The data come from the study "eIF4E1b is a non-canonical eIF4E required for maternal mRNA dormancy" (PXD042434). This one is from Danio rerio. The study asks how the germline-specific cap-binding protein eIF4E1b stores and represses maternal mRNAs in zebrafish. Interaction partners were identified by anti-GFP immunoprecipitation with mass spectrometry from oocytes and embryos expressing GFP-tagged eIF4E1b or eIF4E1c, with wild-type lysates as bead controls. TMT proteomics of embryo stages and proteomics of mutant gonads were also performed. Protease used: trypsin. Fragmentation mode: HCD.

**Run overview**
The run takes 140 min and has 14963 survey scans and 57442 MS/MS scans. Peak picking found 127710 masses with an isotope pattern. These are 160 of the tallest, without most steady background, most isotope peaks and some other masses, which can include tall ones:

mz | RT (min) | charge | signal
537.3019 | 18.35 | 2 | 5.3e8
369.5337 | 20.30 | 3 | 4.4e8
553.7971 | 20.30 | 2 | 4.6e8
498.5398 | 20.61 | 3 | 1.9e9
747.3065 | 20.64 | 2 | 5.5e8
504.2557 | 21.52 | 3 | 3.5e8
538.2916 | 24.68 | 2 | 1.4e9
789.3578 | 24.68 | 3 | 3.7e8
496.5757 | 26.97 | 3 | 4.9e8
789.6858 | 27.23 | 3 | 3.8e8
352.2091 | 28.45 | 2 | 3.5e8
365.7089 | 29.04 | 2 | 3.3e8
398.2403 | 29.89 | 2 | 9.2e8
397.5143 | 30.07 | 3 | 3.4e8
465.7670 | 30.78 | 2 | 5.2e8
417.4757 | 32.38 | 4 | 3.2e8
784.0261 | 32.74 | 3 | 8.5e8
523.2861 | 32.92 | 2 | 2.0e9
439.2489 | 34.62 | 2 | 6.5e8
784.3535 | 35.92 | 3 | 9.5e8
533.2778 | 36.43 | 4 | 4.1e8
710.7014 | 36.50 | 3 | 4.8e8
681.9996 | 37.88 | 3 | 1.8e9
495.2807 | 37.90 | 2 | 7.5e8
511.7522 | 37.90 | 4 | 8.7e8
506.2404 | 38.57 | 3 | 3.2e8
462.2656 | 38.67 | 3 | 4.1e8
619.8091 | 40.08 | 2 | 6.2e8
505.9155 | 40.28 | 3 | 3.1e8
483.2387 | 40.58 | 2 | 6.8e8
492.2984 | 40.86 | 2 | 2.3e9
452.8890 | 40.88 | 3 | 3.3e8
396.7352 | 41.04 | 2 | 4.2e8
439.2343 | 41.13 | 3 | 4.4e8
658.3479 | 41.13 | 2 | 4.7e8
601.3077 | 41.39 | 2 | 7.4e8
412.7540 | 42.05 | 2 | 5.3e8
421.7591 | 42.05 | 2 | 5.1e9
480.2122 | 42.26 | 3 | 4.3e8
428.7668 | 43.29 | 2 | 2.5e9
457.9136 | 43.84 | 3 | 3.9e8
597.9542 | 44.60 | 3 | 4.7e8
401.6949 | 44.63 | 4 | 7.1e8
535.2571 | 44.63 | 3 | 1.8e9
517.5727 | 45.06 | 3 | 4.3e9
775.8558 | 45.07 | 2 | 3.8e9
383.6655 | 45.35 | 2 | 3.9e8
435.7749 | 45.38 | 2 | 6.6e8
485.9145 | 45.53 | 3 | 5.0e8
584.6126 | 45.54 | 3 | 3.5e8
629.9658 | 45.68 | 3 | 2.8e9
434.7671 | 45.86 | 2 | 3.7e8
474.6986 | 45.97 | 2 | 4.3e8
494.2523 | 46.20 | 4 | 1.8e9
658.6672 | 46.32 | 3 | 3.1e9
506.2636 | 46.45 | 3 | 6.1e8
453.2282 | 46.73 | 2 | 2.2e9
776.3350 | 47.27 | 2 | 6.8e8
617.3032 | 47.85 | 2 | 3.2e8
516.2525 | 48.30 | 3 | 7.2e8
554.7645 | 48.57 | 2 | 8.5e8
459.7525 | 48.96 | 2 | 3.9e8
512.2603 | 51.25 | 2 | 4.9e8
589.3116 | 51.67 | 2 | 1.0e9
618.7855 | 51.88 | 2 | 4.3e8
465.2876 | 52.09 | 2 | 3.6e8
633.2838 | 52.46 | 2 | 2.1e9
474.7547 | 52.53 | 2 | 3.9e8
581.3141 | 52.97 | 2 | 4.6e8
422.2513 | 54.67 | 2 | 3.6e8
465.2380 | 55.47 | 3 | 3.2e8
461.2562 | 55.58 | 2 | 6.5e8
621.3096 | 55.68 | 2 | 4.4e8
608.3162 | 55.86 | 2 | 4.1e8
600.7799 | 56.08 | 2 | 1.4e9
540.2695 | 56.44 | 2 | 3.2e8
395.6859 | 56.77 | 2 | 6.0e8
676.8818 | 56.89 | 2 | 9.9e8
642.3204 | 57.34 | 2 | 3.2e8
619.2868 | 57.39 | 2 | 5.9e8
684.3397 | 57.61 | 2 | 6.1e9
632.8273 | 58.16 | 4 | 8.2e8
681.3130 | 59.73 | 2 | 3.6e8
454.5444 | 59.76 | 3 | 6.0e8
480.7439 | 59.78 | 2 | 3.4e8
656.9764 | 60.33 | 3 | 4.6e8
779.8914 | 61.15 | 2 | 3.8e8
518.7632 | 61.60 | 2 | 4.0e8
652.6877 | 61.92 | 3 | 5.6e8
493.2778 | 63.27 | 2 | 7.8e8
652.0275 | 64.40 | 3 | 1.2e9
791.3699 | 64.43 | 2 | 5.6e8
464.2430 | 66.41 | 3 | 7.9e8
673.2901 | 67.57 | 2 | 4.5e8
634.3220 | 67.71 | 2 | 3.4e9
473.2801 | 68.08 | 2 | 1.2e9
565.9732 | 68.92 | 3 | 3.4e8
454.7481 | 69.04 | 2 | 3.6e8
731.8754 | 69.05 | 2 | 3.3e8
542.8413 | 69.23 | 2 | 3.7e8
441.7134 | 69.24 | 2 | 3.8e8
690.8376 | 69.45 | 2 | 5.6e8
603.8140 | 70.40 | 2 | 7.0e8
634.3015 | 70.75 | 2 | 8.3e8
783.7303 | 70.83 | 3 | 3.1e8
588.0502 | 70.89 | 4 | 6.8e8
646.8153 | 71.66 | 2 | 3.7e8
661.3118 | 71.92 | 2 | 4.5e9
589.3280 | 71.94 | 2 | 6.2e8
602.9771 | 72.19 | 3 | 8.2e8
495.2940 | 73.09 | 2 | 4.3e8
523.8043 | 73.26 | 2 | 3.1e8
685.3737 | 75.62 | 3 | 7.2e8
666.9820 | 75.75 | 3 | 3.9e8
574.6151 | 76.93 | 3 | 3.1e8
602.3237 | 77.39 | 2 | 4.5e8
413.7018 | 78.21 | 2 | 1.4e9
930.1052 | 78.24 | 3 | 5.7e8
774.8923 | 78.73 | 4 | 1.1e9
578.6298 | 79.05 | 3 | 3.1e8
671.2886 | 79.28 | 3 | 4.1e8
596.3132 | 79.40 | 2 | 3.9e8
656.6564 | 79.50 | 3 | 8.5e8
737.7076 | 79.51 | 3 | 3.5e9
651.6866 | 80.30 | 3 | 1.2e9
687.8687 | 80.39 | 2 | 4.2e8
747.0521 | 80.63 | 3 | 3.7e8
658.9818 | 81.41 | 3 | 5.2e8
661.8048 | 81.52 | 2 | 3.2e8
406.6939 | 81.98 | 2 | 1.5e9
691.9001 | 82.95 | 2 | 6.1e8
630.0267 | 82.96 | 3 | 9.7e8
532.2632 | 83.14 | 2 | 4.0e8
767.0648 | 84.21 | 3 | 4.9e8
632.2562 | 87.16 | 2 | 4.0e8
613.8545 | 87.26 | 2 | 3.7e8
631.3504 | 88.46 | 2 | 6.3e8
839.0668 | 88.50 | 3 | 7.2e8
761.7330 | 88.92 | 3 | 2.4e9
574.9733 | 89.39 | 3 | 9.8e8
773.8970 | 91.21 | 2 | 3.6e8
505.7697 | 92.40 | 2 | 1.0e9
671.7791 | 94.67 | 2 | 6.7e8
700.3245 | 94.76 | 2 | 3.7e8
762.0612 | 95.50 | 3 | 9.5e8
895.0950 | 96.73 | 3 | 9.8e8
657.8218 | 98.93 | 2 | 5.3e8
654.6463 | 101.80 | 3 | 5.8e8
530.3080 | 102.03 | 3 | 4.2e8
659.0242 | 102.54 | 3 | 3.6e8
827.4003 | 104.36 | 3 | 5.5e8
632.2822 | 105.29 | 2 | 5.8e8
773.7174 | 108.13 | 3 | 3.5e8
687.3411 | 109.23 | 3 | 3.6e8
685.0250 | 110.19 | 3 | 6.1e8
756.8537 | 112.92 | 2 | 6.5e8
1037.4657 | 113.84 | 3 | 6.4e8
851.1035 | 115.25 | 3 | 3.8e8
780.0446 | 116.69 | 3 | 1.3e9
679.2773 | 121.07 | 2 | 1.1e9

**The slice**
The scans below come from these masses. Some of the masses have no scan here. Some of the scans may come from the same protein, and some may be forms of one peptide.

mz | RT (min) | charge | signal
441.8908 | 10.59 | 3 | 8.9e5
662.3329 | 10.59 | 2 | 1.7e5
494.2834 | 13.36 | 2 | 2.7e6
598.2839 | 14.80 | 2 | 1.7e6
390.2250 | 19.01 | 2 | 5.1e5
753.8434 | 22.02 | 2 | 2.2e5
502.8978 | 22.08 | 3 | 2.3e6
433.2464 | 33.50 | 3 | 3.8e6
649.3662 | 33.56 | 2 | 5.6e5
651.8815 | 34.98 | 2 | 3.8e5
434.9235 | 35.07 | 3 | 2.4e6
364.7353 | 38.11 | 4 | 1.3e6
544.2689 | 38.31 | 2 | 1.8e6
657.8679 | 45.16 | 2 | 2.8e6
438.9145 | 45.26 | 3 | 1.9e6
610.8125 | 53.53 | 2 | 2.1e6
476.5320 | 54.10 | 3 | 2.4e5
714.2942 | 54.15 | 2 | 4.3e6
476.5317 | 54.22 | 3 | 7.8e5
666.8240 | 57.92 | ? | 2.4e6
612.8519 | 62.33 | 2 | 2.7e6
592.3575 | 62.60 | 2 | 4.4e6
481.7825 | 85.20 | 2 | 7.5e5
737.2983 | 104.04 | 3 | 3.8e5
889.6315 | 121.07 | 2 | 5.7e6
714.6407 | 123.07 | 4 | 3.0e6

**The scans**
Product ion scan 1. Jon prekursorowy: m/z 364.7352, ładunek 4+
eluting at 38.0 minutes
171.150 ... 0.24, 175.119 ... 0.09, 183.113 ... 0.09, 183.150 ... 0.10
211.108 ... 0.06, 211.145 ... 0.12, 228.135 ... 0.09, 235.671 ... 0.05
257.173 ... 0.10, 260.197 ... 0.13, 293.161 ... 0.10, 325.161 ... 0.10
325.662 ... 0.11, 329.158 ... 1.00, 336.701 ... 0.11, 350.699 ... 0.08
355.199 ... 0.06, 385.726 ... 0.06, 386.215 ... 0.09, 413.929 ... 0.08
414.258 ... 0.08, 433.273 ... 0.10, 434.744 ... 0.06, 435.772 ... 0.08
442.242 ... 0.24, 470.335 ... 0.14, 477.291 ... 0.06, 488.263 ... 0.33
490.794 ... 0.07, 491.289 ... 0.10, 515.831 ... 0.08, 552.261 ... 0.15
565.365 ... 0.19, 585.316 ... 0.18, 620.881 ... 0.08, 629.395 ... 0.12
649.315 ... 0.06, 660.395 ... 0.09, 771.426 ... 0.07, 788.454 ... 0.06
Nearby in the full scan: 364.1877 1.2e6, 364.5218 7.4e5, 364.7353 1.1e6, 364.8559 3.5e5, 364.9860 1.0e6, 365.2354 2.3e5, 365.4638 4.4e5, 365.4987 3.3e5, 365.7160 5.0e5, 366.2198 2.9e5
Annotated peaks:
260.197 y2
470.335 y4
235.671 y4 2+
515.831 y9 2+
565.365 y10 2+
629.395 y11 2+
620.881 y11-NH3 2+
171.150 a2
Sequence: VVQVVRPHAPLIK
Posterior probability: 0.90
From: 28S ribosomal protein S36, mitochondrial (kgd4, A8WHV7)

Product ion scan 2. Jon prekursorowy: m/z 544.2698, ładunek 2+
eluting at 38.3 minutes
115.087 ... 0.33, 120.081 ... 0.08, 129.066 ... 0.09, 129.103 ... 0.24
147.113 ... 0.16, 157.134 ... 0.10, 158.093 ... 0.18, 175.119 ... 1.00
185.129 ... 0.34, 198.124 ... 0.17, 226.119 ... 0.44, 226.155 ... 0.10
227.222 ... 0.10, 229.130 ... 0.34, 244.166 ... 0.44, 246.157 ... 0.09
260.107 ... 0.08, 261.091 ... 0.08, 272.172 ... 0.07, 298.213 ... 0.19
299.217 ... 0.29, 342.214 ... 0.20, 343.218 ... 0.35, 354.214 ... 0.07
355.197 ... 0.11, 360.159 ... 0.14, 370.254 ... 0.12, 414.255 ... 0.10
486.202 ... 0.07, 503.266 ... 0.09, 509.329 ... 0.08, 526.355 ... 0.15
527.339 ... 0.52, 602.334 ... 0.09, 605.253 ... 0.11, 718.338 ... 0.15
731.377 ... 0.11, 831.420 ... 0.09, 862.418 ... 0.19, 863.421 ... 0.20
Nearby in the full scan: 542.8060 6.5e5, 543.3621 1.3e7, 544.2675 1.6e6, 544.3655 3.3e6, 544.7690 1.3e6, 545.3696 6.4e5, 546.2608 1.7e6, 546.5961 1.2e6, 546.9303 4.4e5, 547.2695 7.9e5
Annotated peaks:
147.113 y1
244.166 y2
503.266 y4
602.334 y5
731.377 y6
862.418 y7
226.119 b2
486.202 b4
129.103 y1-H2O
226.155 y2-H2O
354.214 y3-H2O
355.197 y3-NH3
198.124 a2
360.159 internal MEV
863.421 y7 M+1
Sequence: PQMEVMQPK
Posterior probability: 0.99
From: OCIA domain-containing protein 1 (ociad1, Q6NYD7)

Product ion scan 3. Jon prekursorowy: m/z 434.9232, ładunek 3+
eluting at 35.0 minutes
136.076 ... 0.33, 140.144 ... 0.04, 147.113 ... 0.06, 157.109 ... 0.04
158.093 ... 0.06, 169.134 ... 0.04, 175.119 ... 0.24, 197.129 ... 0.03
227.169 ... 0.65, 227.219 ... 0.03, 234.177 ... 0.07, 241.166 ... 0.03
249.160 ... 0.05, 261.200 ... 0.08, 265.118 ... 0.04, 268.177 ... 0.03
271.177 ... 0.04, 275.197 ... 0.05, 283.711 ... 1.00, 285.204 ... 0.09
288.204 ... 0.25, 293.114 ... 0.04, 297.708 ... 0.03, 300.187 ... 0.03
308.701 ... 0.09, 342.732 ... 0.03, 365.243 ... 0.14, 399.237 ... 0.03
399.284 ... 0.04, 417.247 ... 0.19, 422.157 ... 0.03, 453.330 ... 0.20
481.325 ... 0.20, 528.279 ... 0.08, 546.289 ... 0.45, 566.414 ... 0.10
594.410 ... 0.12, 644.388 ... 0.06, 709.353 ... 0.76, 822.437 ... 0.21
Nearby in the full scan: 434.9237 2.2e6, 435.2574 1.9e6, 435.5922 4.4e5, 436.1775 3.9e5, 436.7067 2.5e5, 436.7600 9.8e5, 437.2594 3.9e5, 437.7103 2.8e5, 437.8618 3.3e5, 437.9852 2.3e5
Annotated peaks:
175.119 y1
288.204 y2
417.247 y3
546.289 y4
709.353 y5
822.437 y6
285.204 b2
481.325 b4
241.166 b4 2+
594.410 b5
297.708 b5 2+
157.109 y1-H2O
158.093 y1-NH3
271.177 y2-NH3
399.237 y3-H2O
528.279 y4-H2O
268.177 b2-NH3
453.330 a4
566.414 a5
169.134 internal PV-CO
197.129 internal PV
265.118 internal YE-CO
293.114 internal YE
422.157 internal YEE
136.076 immonium Y
Sequence: RKPVLYEELR
Posterior probability: 0.99
From: OCIA domain-containing protein 1 (ociad1, Q6NYD7)

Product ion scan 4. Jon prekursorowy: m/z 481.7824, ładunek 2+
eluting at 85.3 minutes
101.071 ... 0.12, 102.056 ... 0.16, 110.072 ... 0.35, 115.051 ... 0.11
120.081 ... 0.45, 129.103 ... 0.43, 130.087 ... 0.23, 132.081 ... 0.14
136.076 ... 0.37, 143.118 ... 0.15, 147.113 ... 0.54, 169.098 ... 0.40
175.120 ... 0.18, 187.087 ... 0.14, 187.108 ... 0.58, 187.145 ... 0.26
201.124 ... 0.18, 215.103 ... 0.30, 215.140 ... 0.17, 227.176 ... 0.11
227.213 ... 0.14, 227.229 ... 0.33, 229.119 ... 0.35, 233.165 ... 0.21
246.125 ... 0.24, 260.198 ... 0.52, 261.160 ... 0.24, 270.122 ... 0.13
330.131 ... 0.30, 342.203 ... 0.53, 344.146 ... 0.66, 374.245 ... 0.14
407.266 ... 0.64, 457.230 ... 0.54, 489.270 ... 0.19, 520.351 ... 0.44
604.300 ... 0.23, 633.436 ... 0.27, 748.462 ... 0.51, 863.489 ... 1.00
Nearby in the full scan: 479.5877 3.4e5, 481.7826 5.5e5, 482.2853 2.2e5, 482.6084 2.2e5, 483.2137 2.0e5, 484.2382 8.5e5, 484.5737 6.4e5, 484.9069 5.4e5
Annotated peaks:
147.113 y1
260.198 y2
407.266 y3
520.351 y4
633.436 y5
748.462 y6
863.489 y7
215.103 b2
330.131 b3
129.103 y1-H2O
130.087 y1-NH3
187.108 a2
201.124 internal DI-CO
227.176 internal IL
229.119 internal DI
233.165 internal LF-CO
261.160 internal LF
342.203 internal DIL
344.146 internal DDI
374.245 internal ILF
457.230 internal DDIL
489.270 internal DILF
120.081 immonium F
Sequence: VDDILFLK
Posterior probability: 0.99
From: RNA binding motif protein 12B (rbm12bb, E7F6E2)

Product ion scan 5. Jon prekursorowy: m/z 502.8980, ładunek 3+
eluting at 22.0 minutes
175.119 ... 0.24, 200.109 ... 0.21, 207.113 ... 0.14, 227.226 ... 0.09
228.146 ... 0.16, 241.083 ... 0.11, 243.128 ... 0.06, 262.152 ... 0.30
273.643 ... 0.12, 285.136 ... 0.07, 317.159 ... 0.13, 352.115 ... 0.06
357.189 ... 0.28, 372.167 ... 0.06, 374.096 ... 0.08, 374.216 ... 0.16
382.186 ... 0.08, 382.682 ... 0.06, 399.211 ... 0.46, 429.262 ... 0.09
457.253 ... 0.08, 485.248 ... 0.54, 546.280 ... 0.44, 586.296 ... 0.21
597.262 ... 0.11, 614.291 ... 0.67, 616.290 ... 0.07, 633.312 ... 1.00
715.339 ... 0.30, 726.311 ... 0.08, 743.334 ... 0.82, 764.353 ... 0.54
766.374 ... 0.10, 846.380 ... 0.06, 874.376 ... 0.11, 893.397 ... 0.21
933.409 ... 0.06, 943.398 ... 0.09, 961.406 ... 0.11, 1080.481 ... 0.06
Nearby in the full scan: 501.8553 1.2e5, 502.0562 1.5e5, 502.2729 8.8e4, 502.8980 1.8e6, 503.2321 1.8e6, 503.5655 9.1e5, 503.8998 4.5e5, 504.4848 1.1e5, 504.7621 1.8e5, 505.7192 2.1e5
Annotated peaks:
175.119 y1
262.152 y2
399.211 y3
200.109 y3 2+
546.280 y4
273.643 y4 2+
633.312 y5
317.159 y5 2+
764.353 y6
382.682 y6 2+
893.397 y7
228.146 b2
357.189 b3
485.248 b4
243.128 b4 2+
614.291 b5
743.334 b6
372.167 b6 2+
874.376 b7
961.406 b8
382.186 y3-NH3
616.290 y5-NH3
597.262 b5-NH3
726.311 b6-NH3
943.398 b8-H2O
457.253 a4
586.296 a5
715.339 a6
846.380 a7
933.409 a8
285.136 internal FH
Sequence: RAEQEEMSFHSR
Posterior probability: 0.99
From: Coiled-coil domain-containing protein 9B isoform X1 (ccdc9b, A0AB32TCL2)

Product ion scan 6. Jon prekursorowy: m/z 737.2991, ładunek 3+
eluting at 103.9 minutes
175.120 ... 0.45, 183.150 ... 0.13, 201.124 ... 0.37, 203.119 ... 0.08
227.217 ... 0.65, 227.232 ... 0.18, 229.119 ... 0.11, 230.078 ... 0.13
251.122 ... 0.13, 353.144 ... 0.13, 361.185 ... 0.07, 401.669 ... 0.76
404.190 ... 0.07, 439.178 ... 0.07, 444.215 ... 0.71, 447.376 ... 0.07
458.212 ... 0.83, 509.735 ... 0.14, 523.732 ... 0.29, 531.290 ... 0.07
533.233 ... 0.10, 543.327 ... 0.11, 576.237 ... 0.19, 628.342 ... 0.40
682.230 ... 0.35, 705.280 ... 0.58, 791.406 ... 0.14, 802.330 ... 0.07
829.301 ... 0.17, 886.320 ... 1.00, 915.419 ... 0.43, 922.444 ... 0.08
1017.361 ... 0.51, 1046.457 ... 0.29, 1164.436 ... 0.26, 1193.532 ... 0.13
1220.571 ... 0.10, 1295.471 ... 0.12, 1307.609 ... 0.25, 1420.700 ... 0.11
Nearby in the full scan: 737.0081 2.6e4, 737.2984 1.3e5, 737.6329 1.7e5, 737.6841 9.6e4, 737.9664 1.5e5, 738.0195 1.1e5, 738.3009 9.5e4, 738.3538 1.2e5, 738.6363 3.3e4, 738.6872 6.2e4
Annotated peaks:
175.120 y1
404.190 y3
533.233 y4
682.230 y5
829.301 y6
886.320 y7
1017.361 y8
1164.436 y9
1295.471 y10
439.178 b3
576.237 b4
705.280 b5
353.144 b5 2+
802.330 b6
401.669 b6 2+
915.419 b7
458.212 b7 2+
1046.457 b8
523.732 b8 2+
1193.532 b9
230.078 internal ND
Sequence: [+42.0106]-MQHHEPLMFMGFC[+45.9877]ENDR
Posterior probability: 0.90
From: Coiled-coil domain-containing protein 9B isoform X1 (ccdc9b, A0AB32TCL2)

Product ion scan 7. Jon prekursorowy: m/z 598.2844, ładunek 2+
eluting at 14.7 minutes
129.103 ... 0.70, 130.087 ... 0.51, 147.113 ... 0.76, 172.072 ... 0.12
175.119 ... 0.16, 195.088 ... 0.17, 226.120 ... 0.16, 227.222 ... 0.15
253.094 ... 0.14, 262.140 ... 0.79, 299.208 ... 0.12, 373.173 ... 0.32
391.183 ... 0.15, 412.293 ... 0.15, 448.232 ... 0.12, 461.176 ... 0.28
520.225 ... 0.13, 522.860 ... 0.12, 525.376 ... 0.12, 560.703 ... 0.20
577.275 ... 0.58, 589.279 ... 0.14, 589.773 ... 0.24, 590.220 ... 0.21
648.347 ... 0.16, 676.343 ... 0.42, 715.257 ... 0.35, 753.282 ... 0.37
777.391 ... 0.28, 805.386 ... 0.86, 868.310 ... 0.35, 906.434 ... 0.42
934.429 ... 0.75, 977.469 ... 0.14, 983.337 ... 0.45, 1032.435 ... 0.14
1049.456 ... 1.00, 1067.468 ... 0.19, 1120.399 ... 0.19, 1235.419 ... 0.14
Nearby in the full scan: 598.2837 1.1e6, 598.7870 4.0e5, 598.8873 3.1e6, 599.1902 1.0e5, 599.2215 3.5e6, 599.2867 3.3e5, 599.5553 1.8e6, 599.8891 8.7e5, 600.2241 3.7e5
Annotated peaks:
147.113 y1
262.140 y2
391.183 y3
520.225 y4
448.232 b3
577.275 b4
676.343 b5
805.386 b6
934.429 b7
1049.456 b8
129.103 y1-H2O
130.087 y1-NH3
373.173 y3-H2O
1032.435 b8-NH3
648.347 a5
777.391 a6
906.434 a7
589.279 prec-H2O 2+
589.773 prec-NH3 2+
Sequence: RYQEVEEDK
Posterior probability: 0.99
From: Coiled-coil domain-containing protein 9B isoform X1 (ccdc9b, A0AB32TCL2)

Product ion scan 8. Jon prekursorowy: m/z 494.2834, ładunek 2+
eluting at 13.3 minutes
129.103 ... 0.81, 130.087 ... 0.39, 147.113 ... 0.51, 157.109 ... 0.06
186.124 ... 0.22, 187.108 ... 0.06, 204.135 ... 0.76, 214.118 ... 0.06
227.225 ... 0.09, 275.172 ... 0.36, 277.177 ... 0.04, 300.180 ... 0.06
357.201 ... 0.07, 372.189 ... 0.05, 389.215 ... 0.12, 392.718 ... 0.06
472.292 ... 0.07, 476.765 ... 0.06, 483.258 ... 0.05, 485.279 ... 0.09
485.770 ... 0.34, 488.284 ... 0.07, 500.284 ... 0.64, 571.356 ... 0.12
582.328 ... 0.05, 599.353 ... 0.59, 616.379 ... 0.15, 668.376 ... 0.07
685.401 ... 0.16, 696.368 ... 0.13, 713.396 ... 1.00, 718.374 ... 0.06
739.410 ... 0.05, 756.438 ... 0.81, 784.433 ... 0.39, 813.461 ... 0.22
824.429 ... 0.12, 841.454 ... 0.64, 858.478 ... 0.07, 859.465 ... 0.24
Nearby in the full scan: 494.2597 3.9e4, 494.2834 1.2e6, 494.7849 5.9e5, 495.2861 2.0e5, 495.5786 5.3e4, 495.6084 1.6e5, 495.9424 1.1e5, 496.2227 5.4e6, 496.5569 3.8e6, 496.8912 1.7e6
Annotated peaks:
147.113 y1
204.135 y2
275.172 y3
389.215 y4
488.284 y5
718.374 y7
500.284 b4
599.353 b5
300.180 b5 2+
713.396 b6
357.201 b6 2+
784.433 b7
392.718 b7 2+
841.454 b8
129.103 y1-H2O
130.087 y1-NH3
186.124 y2-H2O
187.108 y2-NH3
372.189 y4-NH3
483.258 b4-NH3
582.328 b5-NH3
696.368 b6-NH3
824.429 b8-NH3
472.292 a4
571.356 a5
685.401 a6
756.438 a7
813.461 a8
485.279 prec-H2O 2+
485.770 prec-NH3 2+
214.118 internal VN
Sequence: RLTEVNAGK
Posterior probability: 0.99
From: Coiled-coil domain-containing protein 9B isoform X1 (ccdc9b, A0AB32TCL2)

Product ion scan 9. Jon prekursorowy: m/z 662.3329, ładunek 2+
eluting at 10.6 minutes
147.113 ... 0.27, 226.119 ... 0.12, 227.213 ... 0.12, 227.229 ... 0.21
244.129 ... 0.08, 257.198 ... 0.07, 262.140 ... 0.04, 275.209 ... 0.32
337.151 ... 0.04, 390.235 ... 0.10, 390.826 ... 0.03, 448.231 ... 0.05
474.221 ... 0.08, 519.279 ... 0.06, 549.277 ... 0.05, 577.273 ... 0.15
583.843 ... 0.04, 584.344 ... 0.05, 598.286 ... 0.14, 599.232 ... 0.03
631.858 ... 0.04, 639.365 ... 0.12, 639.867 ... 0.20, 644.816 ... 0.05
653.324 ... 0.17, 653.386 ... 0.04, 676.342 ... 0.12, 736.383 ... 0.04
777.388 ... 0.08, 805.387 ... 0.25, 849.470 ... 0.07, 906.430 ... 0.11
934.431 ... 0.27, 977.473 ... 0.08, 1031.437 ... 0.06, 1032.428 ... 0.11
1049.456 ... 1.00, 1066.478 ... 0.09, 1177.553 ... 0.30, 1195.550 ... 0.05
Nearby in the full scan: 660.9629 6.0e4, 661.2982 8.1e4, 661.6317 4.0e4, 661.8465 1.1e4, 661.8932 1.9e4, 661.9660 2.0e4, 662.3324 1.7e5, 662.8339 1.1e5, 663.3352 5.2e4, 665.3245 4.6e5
Compared with scan 7, the neutral mass is about 128.10 Da heavier. The peaks in common include that scan's b3, b4, b5, b6, b7, b8 and y1. Shifted by that mass: scan 7's y2 to 390.235 (y3 here), y3 to 519.279 (y4 here).
Annotated peaks:
147.113 y1
275.209 y2
390.235 y3
519.279 y4
448.231 b3
577.273 b4
676.342 b5
805.387 b6
934.431 b7
1049.456 b8
1177.553 b9
257.198 y2-H2O
1031.437 b8-H2O
1032.428 b8-NH3
549.277 a4
777.388 a6
906.430 a7
653.324 prec-H2O 2+
244.129 internal DK
Sequence: RYQEVEEDKK
Posterior probability: 0.99
From: Coiled-coil domain-containing protein 9B isoform X1 (ccdc9b, A0AB32TCL2)

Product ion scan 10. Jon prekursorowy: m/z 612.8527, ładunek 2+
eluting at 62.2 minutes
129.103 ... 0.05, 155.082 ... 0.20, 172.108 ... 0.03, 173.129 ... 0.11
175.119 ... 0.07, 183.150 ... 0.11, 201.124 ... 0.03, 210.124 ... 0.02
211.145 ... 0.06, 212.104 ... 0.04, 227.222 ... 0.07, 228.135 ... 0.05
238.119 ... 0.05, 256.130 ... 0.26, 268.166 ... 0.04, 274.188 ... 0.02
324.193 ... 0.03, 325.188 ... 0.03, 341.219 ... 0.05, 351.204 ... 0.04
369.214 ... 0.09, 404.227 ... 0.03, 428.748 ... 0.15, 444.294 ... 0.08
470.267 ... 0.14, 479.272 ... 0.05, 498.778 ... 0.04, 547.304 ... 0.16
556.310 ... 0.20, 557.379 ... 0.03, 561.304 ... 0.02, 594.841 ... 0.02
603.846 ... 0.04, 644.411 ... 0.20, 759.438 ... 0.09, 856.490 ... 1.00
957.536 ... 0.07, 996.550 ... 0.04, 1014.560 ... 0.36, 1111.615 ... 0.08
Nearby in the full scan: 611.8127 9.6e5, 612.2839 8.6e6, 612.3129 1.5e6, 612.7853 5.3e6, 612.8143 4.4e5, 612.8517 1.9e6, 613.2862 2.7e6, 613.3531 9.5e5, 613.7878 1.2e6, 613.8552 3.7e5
Annotated peaks:
175.119 y1
274.188 y2
444.294 y4
557.379 y5
644.411 y6
759.438 y7
856.490 y8
428.748 y8 2+
957.536 y9
479.272 y9 2+
1014.560 y10
1111.615 y11
556.310 y11 2+
211.145 b2
268.166 b3
369.214 b4
470.267 y9-H2O 2+
996.550 y10-H2O
498.778 y10-H2O 2+
547.304 y11-H2O 2+
351.204 b4-H2O
183.150 a2
341.219 a4
603.846 prec-H2O 2+
155.082 internal PG
173.129 internal SI-CO
201.124 internal SI
238.119 internal PGT-H2O
256.130 internal PGT
Sequence: LPGTPDSIAVVR
Posterior probability: 0.99
From: 28S ribosomal protein S36, mitochondrial (kgd4, A8WHV7)

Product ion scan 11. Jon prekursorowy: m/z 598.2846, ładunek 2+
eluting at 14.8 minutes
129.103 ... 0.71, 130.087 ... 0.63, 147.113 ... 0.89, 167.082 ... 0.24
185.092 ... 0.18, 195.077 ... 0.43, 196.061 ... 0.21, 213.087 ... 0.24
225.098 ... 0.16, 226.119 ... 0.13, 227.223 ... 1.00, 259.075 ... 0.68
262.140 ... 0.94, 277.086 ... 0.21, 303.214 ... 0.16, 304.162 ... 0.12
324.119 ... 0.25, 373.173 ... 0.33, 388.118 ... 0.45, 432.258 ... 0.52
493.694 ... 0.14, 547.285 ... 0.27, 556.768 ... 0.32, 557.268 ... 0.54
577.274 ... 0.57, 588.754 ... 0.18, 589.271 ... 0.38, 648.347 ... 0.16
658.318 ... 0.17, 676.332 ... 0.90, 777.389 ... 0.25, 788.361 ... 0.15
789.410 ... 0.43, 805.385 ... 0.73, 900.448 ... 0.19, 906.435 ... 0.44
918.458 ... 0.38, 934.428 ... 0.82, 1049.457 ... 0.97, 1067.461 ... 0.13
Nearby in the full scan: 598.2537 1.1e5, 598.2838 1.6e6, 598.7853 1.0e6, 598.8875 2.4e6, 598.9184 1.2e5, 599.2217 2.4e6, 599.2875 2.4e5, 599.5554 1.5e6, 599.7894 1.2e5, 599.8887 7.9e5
The same precursor as scan 7 and at about the same time. Recurring here: scan 7's b4, b6, b7, b8, y1 and y2.
Annotated peaks:
147.113 y1
262.140 y2
577.274 b4
805.385 b6
934.428 b7
1049.457 b8
129.103 y1-H2O
130.087 y1-NH3
373.173 y3-H2O
788.361 b6-NH3
777.389 a6
906.435 a7
Sequence: RYQEVEEDK
Posterior probability: 0.99
From: Coiled-coil domain-containing protein 9B isoform X1 (ccdc9b, A0AB32TCL2)

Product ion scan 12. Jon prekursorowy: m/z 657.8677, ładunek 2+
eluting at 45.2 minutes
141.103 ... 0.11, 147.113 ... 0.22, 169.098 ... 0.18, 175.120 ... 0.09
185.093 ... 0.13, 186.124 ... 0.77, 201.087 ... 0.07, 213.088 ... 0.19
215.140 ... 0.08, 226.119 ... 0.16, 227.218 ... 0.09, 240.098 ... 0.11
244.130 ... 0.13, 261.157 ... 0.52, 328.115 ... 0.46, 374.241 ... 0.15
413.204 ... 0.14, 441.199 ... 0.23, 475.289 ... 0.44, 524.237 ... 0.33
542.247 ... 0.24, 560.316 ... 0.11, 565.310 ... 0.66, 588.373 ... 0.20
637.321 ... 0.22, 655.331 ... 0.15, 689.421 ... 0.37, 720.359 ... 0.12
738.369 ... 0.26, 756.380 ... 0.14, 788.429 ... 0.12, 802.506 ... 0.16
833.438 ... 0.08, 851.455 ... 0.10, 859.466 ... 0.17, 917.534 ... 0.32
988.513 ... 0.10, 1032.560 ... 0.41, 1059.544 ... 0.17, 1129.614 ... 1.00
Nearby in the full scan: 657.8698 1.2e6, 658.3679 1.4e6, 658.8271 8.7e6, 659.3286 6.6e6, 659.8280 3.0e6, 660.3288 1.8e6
Annotated peaks:
147.113 y1
261.157 y2
374.241 y3
475.289 y4
588.373 y5
689.421 y6
802.506 y7
917.534 y8
1032.560 y9
1129.614 y10
565.310 y10 2+
186.124 b2
244.130 y2-NH3
169.098 b2-NH3
185.093 internal PD-CO
213.088 internal PD
215.140 internal LT
328.115 internal PDD
441.199 internal PDDL
542.247 internal PDDLT
655.331 internal PDDLTI
Sequence: GKPDDLTITINK
Posterior probability: 0.99
From: Coiled-coil domain-containing protein 9B isoform X1 (ccdc9b, A0AB32TCL2)

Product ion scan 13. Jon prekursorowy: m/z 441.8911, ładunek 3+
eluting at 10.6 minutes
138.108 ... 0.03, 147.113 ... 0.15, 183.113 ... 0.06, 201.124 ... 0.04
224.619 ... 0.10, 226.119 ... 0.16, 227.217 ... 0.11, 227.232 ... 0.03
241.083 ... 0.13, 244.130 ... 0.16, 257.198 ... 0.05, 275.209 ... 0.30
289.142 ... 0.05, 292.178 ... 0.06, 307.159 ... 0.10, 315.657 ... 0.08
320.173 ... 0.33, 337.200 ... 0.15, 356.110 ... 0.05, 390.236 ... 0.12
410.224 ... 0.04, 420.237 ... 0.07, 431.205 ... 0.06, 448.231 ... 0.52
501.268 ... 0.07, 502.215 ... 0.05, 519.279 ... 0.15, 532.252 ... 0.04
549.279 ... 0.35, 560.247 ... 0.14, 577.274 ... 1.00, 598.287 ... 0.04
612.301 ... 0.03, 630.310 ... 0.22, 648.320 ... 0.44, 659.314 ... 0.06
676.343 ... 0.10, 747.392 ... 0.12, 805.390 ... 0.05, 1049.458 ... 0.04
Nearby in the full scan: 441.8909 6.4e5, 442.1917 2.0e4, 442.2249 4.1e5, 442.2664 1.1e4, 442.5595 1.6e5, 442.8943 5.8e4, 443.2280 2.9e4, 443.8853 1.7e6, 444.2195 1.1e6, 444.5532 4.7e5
The same neutral mass as scan 9, in a different charge state and at about the same time. Recurring here: scan 9's b4, b5, b6, b8, y1, y2, y3 and y4.
Annotated peaks:
147.113 y1
275.209 y2
138.108 y2 2+
390.236 y3
519.279 y4
648.320 y5
747.392 y6
320.173 b2
448.231 b3
224.619 b3 2+
577.274 b4
289.142 b4 2+
676.343 b5
805.390 b6
1049.458 b8
257.198 y2-H2O
501.268 y4-H2O
630.310 y5-H2O
315.657 y5-H2O 2+
431.205 b3-NH3
560.247 b4-NH3
659.314 b5-NH3
292.178 a2
420.237 a3
549.279 a4
244.130 internal DK
502.215 internal EEDK
Sequence: RYQEVEEDKK
Posterior probability: 0.99
From: Coiled-coil domain-containing protein 9B isoform X1 (ccdc9b, A0AB32TCL2)

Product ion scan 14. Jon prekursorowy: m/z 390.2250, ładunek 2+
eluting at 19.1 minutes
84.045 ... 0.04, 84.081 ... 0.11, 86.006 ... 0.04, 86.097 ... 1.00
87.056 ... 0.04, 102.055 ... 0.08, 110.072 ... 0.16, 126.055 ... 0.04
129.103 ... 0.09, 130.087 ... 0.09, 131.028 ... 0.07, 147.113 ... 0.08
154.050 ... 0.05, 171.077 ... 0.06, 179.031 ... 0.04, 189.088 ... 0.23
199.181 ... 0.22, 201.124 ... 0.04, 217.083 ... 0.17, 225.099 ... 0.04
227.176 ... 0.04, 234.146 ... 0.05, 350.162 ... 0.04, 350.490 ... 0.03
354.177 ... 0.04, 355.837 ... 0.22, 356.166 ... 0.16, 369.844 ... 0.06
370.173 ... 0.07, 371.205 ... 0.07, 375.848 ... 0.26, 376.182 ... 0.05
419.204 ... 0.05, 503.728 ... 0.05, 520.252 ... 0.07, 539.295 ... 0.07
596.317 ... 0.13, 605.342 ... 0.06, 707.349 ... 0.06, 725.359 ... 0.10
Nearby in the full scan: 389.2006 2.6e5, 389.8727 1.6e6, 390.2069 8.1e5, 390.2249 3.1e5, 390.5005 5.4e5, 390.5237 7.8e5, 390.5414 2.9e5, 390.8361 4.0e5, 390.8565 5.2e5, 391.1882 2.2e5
Annotated peaks: no ion series assigned
Sequence: none found

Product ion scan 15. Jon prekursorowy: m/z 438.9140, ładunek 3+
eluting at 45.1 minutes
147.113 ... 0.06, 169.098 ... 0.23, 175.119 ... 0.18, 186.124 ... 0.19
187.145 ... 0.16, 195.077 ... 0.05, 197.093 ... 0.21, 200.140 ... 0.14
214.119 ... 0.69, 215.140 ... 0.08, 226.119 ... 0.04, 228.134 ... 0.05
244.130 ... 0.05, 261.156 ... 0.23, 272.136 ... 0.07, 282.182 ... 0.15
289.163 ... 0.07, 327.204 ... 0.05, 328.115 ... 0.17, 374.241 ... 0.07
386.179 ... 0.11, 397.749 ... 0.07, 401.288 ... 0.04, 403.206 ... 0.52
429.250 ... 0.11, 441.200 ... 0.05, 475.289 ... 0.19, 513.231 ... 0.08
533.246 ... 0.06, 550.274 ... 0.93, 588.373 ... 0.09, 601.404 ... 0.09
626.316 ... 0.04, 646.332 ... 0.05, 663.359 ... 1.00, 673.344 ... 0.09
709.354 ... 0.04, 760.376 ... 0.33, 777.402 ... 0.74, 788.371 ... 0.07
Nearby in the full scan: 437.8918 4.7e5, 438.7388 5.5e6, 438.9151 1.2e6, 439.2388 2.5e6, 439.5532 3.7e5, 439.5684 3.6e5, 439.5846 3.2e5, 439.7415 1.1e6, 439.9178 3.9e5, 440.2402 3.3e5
The same neutral mass as scan 12, at another charge and at about the same time. Shared peaks include that scan's b2, y1, y2, y3, y4 and y5.
Annotated peaks:
147.113 y1
261.156 y2
374.241 y3
475.289 y4
588.373 y5
186.124 b2
513.231 b5
626.316 b6
244.130 y2-NH3
169.098 b2-NH3
709.354 b7-H2O
Sequence: GKPDDLTITINK
Posterior probability: 0.99
From: Coiled-coil domain-containing protein 9B isoform X1 (ccdc9b, A0AB32TCL2)

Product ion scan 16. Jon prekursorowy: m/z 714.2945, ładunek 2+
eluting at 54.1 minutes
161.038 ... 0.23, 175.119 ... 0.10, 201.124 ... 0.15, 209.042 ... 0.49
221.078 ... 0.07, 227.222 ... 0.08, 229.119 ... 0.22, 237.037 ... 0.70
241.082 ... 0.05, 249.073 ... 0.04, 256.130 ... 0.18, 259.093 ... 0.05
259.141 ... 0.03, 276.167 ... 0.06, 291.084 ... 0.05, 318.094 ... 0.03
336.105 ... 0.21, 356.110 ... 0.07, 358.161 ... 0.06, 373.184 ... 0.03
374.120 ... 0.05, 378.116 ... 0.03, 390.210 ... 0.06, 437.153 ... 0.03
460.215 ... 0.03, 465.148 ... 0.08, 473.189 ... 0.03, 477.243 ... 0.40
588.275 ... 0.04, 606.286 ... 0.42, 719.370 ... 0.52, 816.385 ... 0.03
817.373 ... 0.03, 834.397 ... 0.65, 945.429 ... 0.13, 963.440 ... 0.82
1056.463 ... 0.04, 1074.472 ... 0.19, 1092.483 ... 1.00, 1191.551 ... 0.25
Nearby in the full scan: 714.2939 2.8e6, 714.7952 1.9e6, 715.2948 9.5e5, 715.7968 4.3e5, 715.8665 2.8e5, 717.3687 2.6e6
Annotated peaks:
175.119 y1
276.167 y2
390.210 y3
477.243 y4
606.286 y5
719.370 y6
834.397 y7
963.440 y8
1092.483 y9
1191.551 y10
237.037 b2
336.105 b3
465.148 b4
259.141 y2-NH3
373.184 y3-NH3
460.215 y4-NH3
588.275 y5-H2O
816.385 y7-H2O
817.373 y7-NH3
945.429 y8-H2O
1074.472 y9-H2O
318.094 b3-H2O
209.042 a2
437.153 a4
201.124 internal VE-CO
221.078 internal C[+45.9877]V-CO
229.119 internal VE
241.082 internal EE-H2O
249.073 internal C[+45.9877]V
259.093 internal EE
356.110 internal EED-H2O
358.161 internal VEE
374.120 internal EED
378.116 internal C[+45.9877]VE
473.189 internal VEED
Sequence: SC[+45.9877]VEEDLESNTR
Posterior probability: 0.90
From: Coiled-coil domain-containing protein 9B isoform X1 (ccdc9b, A0AB32TCL2)

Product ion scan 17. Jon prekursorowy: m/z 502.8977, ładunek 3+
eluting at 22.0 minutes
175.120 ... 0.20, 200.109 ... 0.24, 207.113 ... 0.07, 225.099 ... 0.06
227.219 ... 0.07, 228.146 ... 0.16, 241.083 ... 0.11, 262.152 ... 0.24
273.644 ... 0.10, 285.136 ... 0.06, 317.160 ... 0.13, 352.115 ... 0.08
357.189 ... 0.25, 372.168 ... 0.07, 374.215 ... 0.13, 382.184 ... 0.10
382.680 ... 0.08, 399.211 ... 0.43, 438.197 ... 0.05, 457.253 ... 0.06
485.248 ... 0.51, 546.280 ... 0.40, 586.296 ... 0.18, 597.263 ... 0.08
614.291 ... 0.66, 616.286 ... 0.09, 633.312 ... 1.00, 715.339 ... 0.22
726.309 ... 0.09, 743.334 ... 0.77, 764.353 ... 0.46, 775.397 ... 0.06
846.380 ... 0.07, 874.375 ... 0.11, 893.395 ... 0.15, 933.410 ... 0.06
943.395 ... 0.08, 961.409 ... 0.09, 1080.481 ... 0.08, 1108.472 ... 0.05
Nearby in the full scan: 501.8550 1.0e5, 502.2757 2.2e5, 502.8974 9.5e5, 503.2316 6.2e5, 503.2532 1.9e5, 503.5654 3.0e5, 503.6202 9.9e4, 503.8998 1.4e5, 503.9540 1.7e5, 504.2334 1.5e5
The same precursor as scan 5 and at about the same time. Recurring here: that scan's y3 2+, y4, y4 2+, y5, y5 2+, y6, y6 2+ and y7.
Annotated peaks:
175.120 y1
262.152 y2
399.211 y3
200.109 y3 2+
546.280 y4
273.644 y4 2+
633.312 y5
317.160 y5 2+
764.353 y6
382.680 y6 2+
893.395 y7
228.146 b2
357.189 b3
485.248 b4
614.291 b5
743.334 b6
372.168 b6 2+
874.375 b7
961.409 b8
1108.472 b9
382.184 y3-NH3
616.286 y5-NH3
438.197 y7-H2O 2+
597.263 b5-NH3
726.309 b6-NH3
943.395 b8-H2O
457.253 a4
586.296 a5
715.339 a6
846.380 a7
933.410 a8
1080.481 a9
225.099 internal HS
285.136 internal FH
Sequence: RAEQEEMSFHSR
Posterior probability: 0.99
From: Coiled-coil domain-containing protein 9B isoform X1 (ccdc9b, A0AB32TCL2)

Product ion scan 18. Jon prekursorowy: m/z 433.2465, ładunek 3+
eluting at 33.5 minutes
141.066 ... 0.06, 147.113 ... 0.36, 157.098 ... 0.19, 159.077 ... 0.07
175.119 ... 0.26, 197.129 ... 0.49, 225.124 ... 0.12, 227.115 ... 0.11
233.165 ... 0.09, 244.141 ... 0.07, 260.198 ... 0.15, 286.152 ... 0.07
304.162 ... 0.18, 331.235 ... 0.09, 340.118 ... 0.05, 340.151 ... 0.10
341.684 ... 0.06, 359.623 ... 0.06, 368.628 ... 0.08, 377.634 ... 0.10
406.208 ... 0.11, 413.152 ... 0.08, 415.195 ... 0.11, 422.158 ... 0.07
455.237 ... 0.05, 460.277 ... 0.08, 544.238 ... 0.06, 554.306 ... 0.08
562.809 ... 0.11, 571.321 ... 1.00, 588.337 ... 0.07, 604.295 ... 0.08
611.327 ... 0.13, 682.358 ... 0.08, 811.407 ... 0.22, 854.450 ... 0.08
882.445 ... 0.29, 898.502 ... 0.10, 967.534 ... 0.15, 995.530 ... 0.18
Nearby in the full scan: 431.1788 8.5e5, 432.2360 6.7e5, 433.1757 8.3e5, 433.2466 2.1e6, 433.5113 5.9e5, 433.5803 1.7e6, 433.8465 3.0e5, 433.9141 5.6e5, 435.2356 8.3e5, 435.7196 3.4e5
Annotated peaks:
147.113 y1
260.198 y2
331.235 y3
460.277 y4
588.337 y5
898.502 y8
571.321 y10 2+
157.098 b2
611.327 b6
562.809 y10-NH3 2+
455.237 internal SRPN
Sequence: GVSRPNVQEALK
Posterior probability: 0.99
From: 28S ribosomal protein S36, mitochondrial (kgd4, A8WHV7)

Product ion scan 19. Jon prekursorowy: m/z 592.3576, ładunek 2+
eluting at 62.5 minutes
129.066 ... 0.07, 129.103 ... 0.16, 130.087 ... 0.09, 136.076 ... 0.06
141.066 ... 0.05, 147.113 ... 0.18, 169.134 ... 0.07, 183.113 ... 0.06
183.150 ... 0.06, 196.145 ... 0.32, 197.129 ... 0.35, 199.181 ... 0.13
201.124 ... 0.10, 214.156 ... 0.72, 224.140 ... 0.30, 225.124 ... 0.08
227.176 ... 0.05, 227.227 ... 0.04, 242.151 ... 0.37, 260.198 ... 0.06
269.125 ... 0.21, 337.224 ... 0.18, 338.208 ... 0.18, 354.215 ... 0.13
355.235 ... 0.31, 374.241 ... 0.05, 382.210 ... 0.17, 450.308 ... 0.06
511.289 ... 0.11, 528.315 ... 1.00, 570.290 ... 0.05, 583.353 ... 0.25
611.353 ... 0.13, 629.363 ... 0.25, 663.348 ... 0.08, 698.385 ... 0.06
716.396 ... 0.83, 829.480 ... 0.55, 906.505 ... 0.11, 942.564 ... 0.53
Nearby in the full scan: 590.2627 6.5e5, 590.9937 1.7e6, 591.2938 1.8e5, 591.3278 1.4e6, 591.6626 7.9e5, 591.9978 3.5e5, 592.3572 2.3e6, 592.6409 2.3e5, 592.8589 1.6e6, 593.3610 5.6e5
Annotated peaks:
147.113 y1
260.198 y2
374.241 y3
528.315 y5
629.363 y6
716.396 y7
829.480 y8
942.564 y9
242.151 b2
355.235 b3
129.103 y1-H2O
130.087 y1-NH3
511.289 y5-NH3
611.353 y6-H2O
698.385 y7-H2O
224.140 b2-H2O
225.124 b2-NH3
337.224 b3-H2O
338.208 b3-NH3
450.308 b4-H2O
906.505 b9-H2O
214.156 a2
583.353 prec-H2O 2+
183.113 internal IS-H2O
199.181 internal LL-CO
201.124 internal IS
227.176 internal LL
269.125 internal PGN
382.210 internal PGNI
Sequence: QLLISTPGNIK
Posterior probability: 0.99
From: Coiled-coil domain-containing protein 9B isoform X1 (ccdc9b, A0AB32TCL2)

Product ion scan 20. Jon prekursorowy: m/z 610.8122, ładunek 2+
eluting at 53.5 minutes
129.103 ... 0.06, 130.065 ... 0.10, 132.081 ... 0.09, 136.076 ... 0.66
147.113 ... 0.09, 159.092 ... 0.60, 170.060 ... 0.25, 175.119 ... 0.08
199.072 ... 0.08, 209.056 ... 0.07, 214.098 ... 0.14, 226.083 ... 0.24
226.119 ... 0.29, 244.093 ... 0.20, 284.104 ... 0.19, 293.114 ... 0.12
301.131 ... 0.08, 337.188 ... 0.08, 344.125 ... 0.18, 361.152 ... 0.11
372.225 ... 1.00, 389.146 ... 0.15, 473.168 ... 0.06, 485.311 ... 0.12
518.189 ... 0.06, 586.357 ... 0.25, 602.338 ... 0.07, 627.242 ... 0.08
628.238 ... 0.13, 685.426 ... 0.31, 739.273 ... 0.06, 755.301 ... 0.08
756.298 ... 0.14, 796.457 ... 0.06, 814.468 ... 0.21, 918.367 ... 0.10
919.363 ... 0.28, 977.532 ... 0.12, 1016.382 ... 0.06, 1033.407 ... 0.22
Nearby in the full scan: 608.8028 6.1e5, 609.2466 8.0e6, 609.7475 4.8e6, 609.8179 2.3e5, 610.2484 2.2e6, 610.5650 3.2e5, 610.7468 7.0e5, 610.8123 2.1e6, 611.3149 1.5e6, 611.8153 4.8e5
Annotated peaks:
147.113 y1
372.225 y3
485.311 y4
586.357 y5
685.426 y6
814.468 y7
977.532 y8
244.093 b2
129.103 y1-H2O
796.457 y7-H2O
226.083 b2-H2O
389.146 b3-H2O
518.189 b4-H2O
226.119 internal PQ
293.114 internal YE
136.076 immonium Y
Sequence: ENYEVTLPQK
Posterior probability: 0.99
From: OCIA domain-containing protein 1 (ociad1, Q6NYD7)

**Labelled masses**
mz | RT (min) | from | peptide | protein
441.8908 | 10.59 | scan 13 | RYQEVEEDKK | ccdc9b
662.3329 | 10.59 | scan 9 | RYQEVEEDKK | ccdc9b
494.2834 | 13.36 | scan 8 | RLTEVNAGK | ccdc9b
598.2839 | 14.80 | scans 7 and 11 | RYQEVEEDK | ccdc9b
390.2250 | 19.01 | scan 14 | unknown | -
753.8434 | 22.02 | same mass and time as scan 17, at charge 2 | RAEQEEMSFHSR | ccdc9b
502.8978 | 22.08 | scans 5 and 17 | RAEQEEMSFHSR | ccdc9b
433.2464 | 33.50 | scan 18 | GVSRPNVQEALK | kgd4
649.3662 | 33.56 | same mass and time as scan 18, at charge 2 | GVSRPNVQEALK | kgd4
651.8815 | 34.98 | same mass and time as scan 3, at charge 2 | RKPVLYEELR | ociad1
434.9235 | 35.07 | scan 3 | RKPVLYEELR | ociad1
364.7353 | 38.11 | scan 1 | VVQVVRPHAPLIK | kgd4
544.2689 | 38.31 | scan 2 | PQMEVMQPK | ociad1
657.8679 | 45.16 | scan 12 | GKPDDLTITINK | ccdc9b
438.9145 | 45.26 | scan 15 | GKPDDLTITINK | ccdc9b
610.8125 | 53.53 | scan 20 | ENYEVTLPQK | ociad1
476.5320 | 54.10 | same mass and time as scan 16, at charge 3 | SC[+45.9877]VEEDLESNTR | ccdc9b
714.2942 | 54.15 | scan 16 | SC[+45.9877]VEEDLESNTR | ccdc9b
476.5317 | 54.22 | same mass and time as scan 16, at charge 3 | SC[+45.9877]VEEDLESNTR | ccdc9b
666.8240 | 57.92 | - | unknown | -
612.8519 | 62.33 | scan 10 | LPGTPDSIAVVR | kgd4
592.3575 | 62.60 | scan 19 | QLLISTPGNIK | ccdc9b
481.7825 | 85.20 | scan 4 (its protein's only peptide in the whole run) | VDDILFLK | rbm12bb (rests on one peptide)
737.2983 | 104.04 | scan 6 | [+42.0106]-MQHHEPLMFMGFC[+45.9877]ENDR | ccdc9b
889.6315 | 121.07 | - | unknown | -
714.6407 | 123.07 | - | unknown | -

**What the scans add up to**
- Scans 1, 10 and 18: 3 peptides of 28S ribosomal protein S36, mitochondrial (kgd4, A8WHV7). These scans cover residues 15-27, 33-44 and 77-88 of its 113 residues.
- Scans 2, 3 and 20: 3 peptides of OCIA domain-containing protein 1 (ociad1, Q6NYD7). These scans cover residues 214-223, 228-237 and 244-252 of its 266 residues.
- Scans 5, 6, 7, 8, 9, 11, 12, 13, 15, 16, 17 and 19: 8 peptides of Coiled-coil domain-containing protein 9B isoform X1 (ccdc9b, A0AB32TCL2). These scans cover residues 1-17, 59-80, 82-93, 133-143, 165-176 and 185-193 of its 516 residues.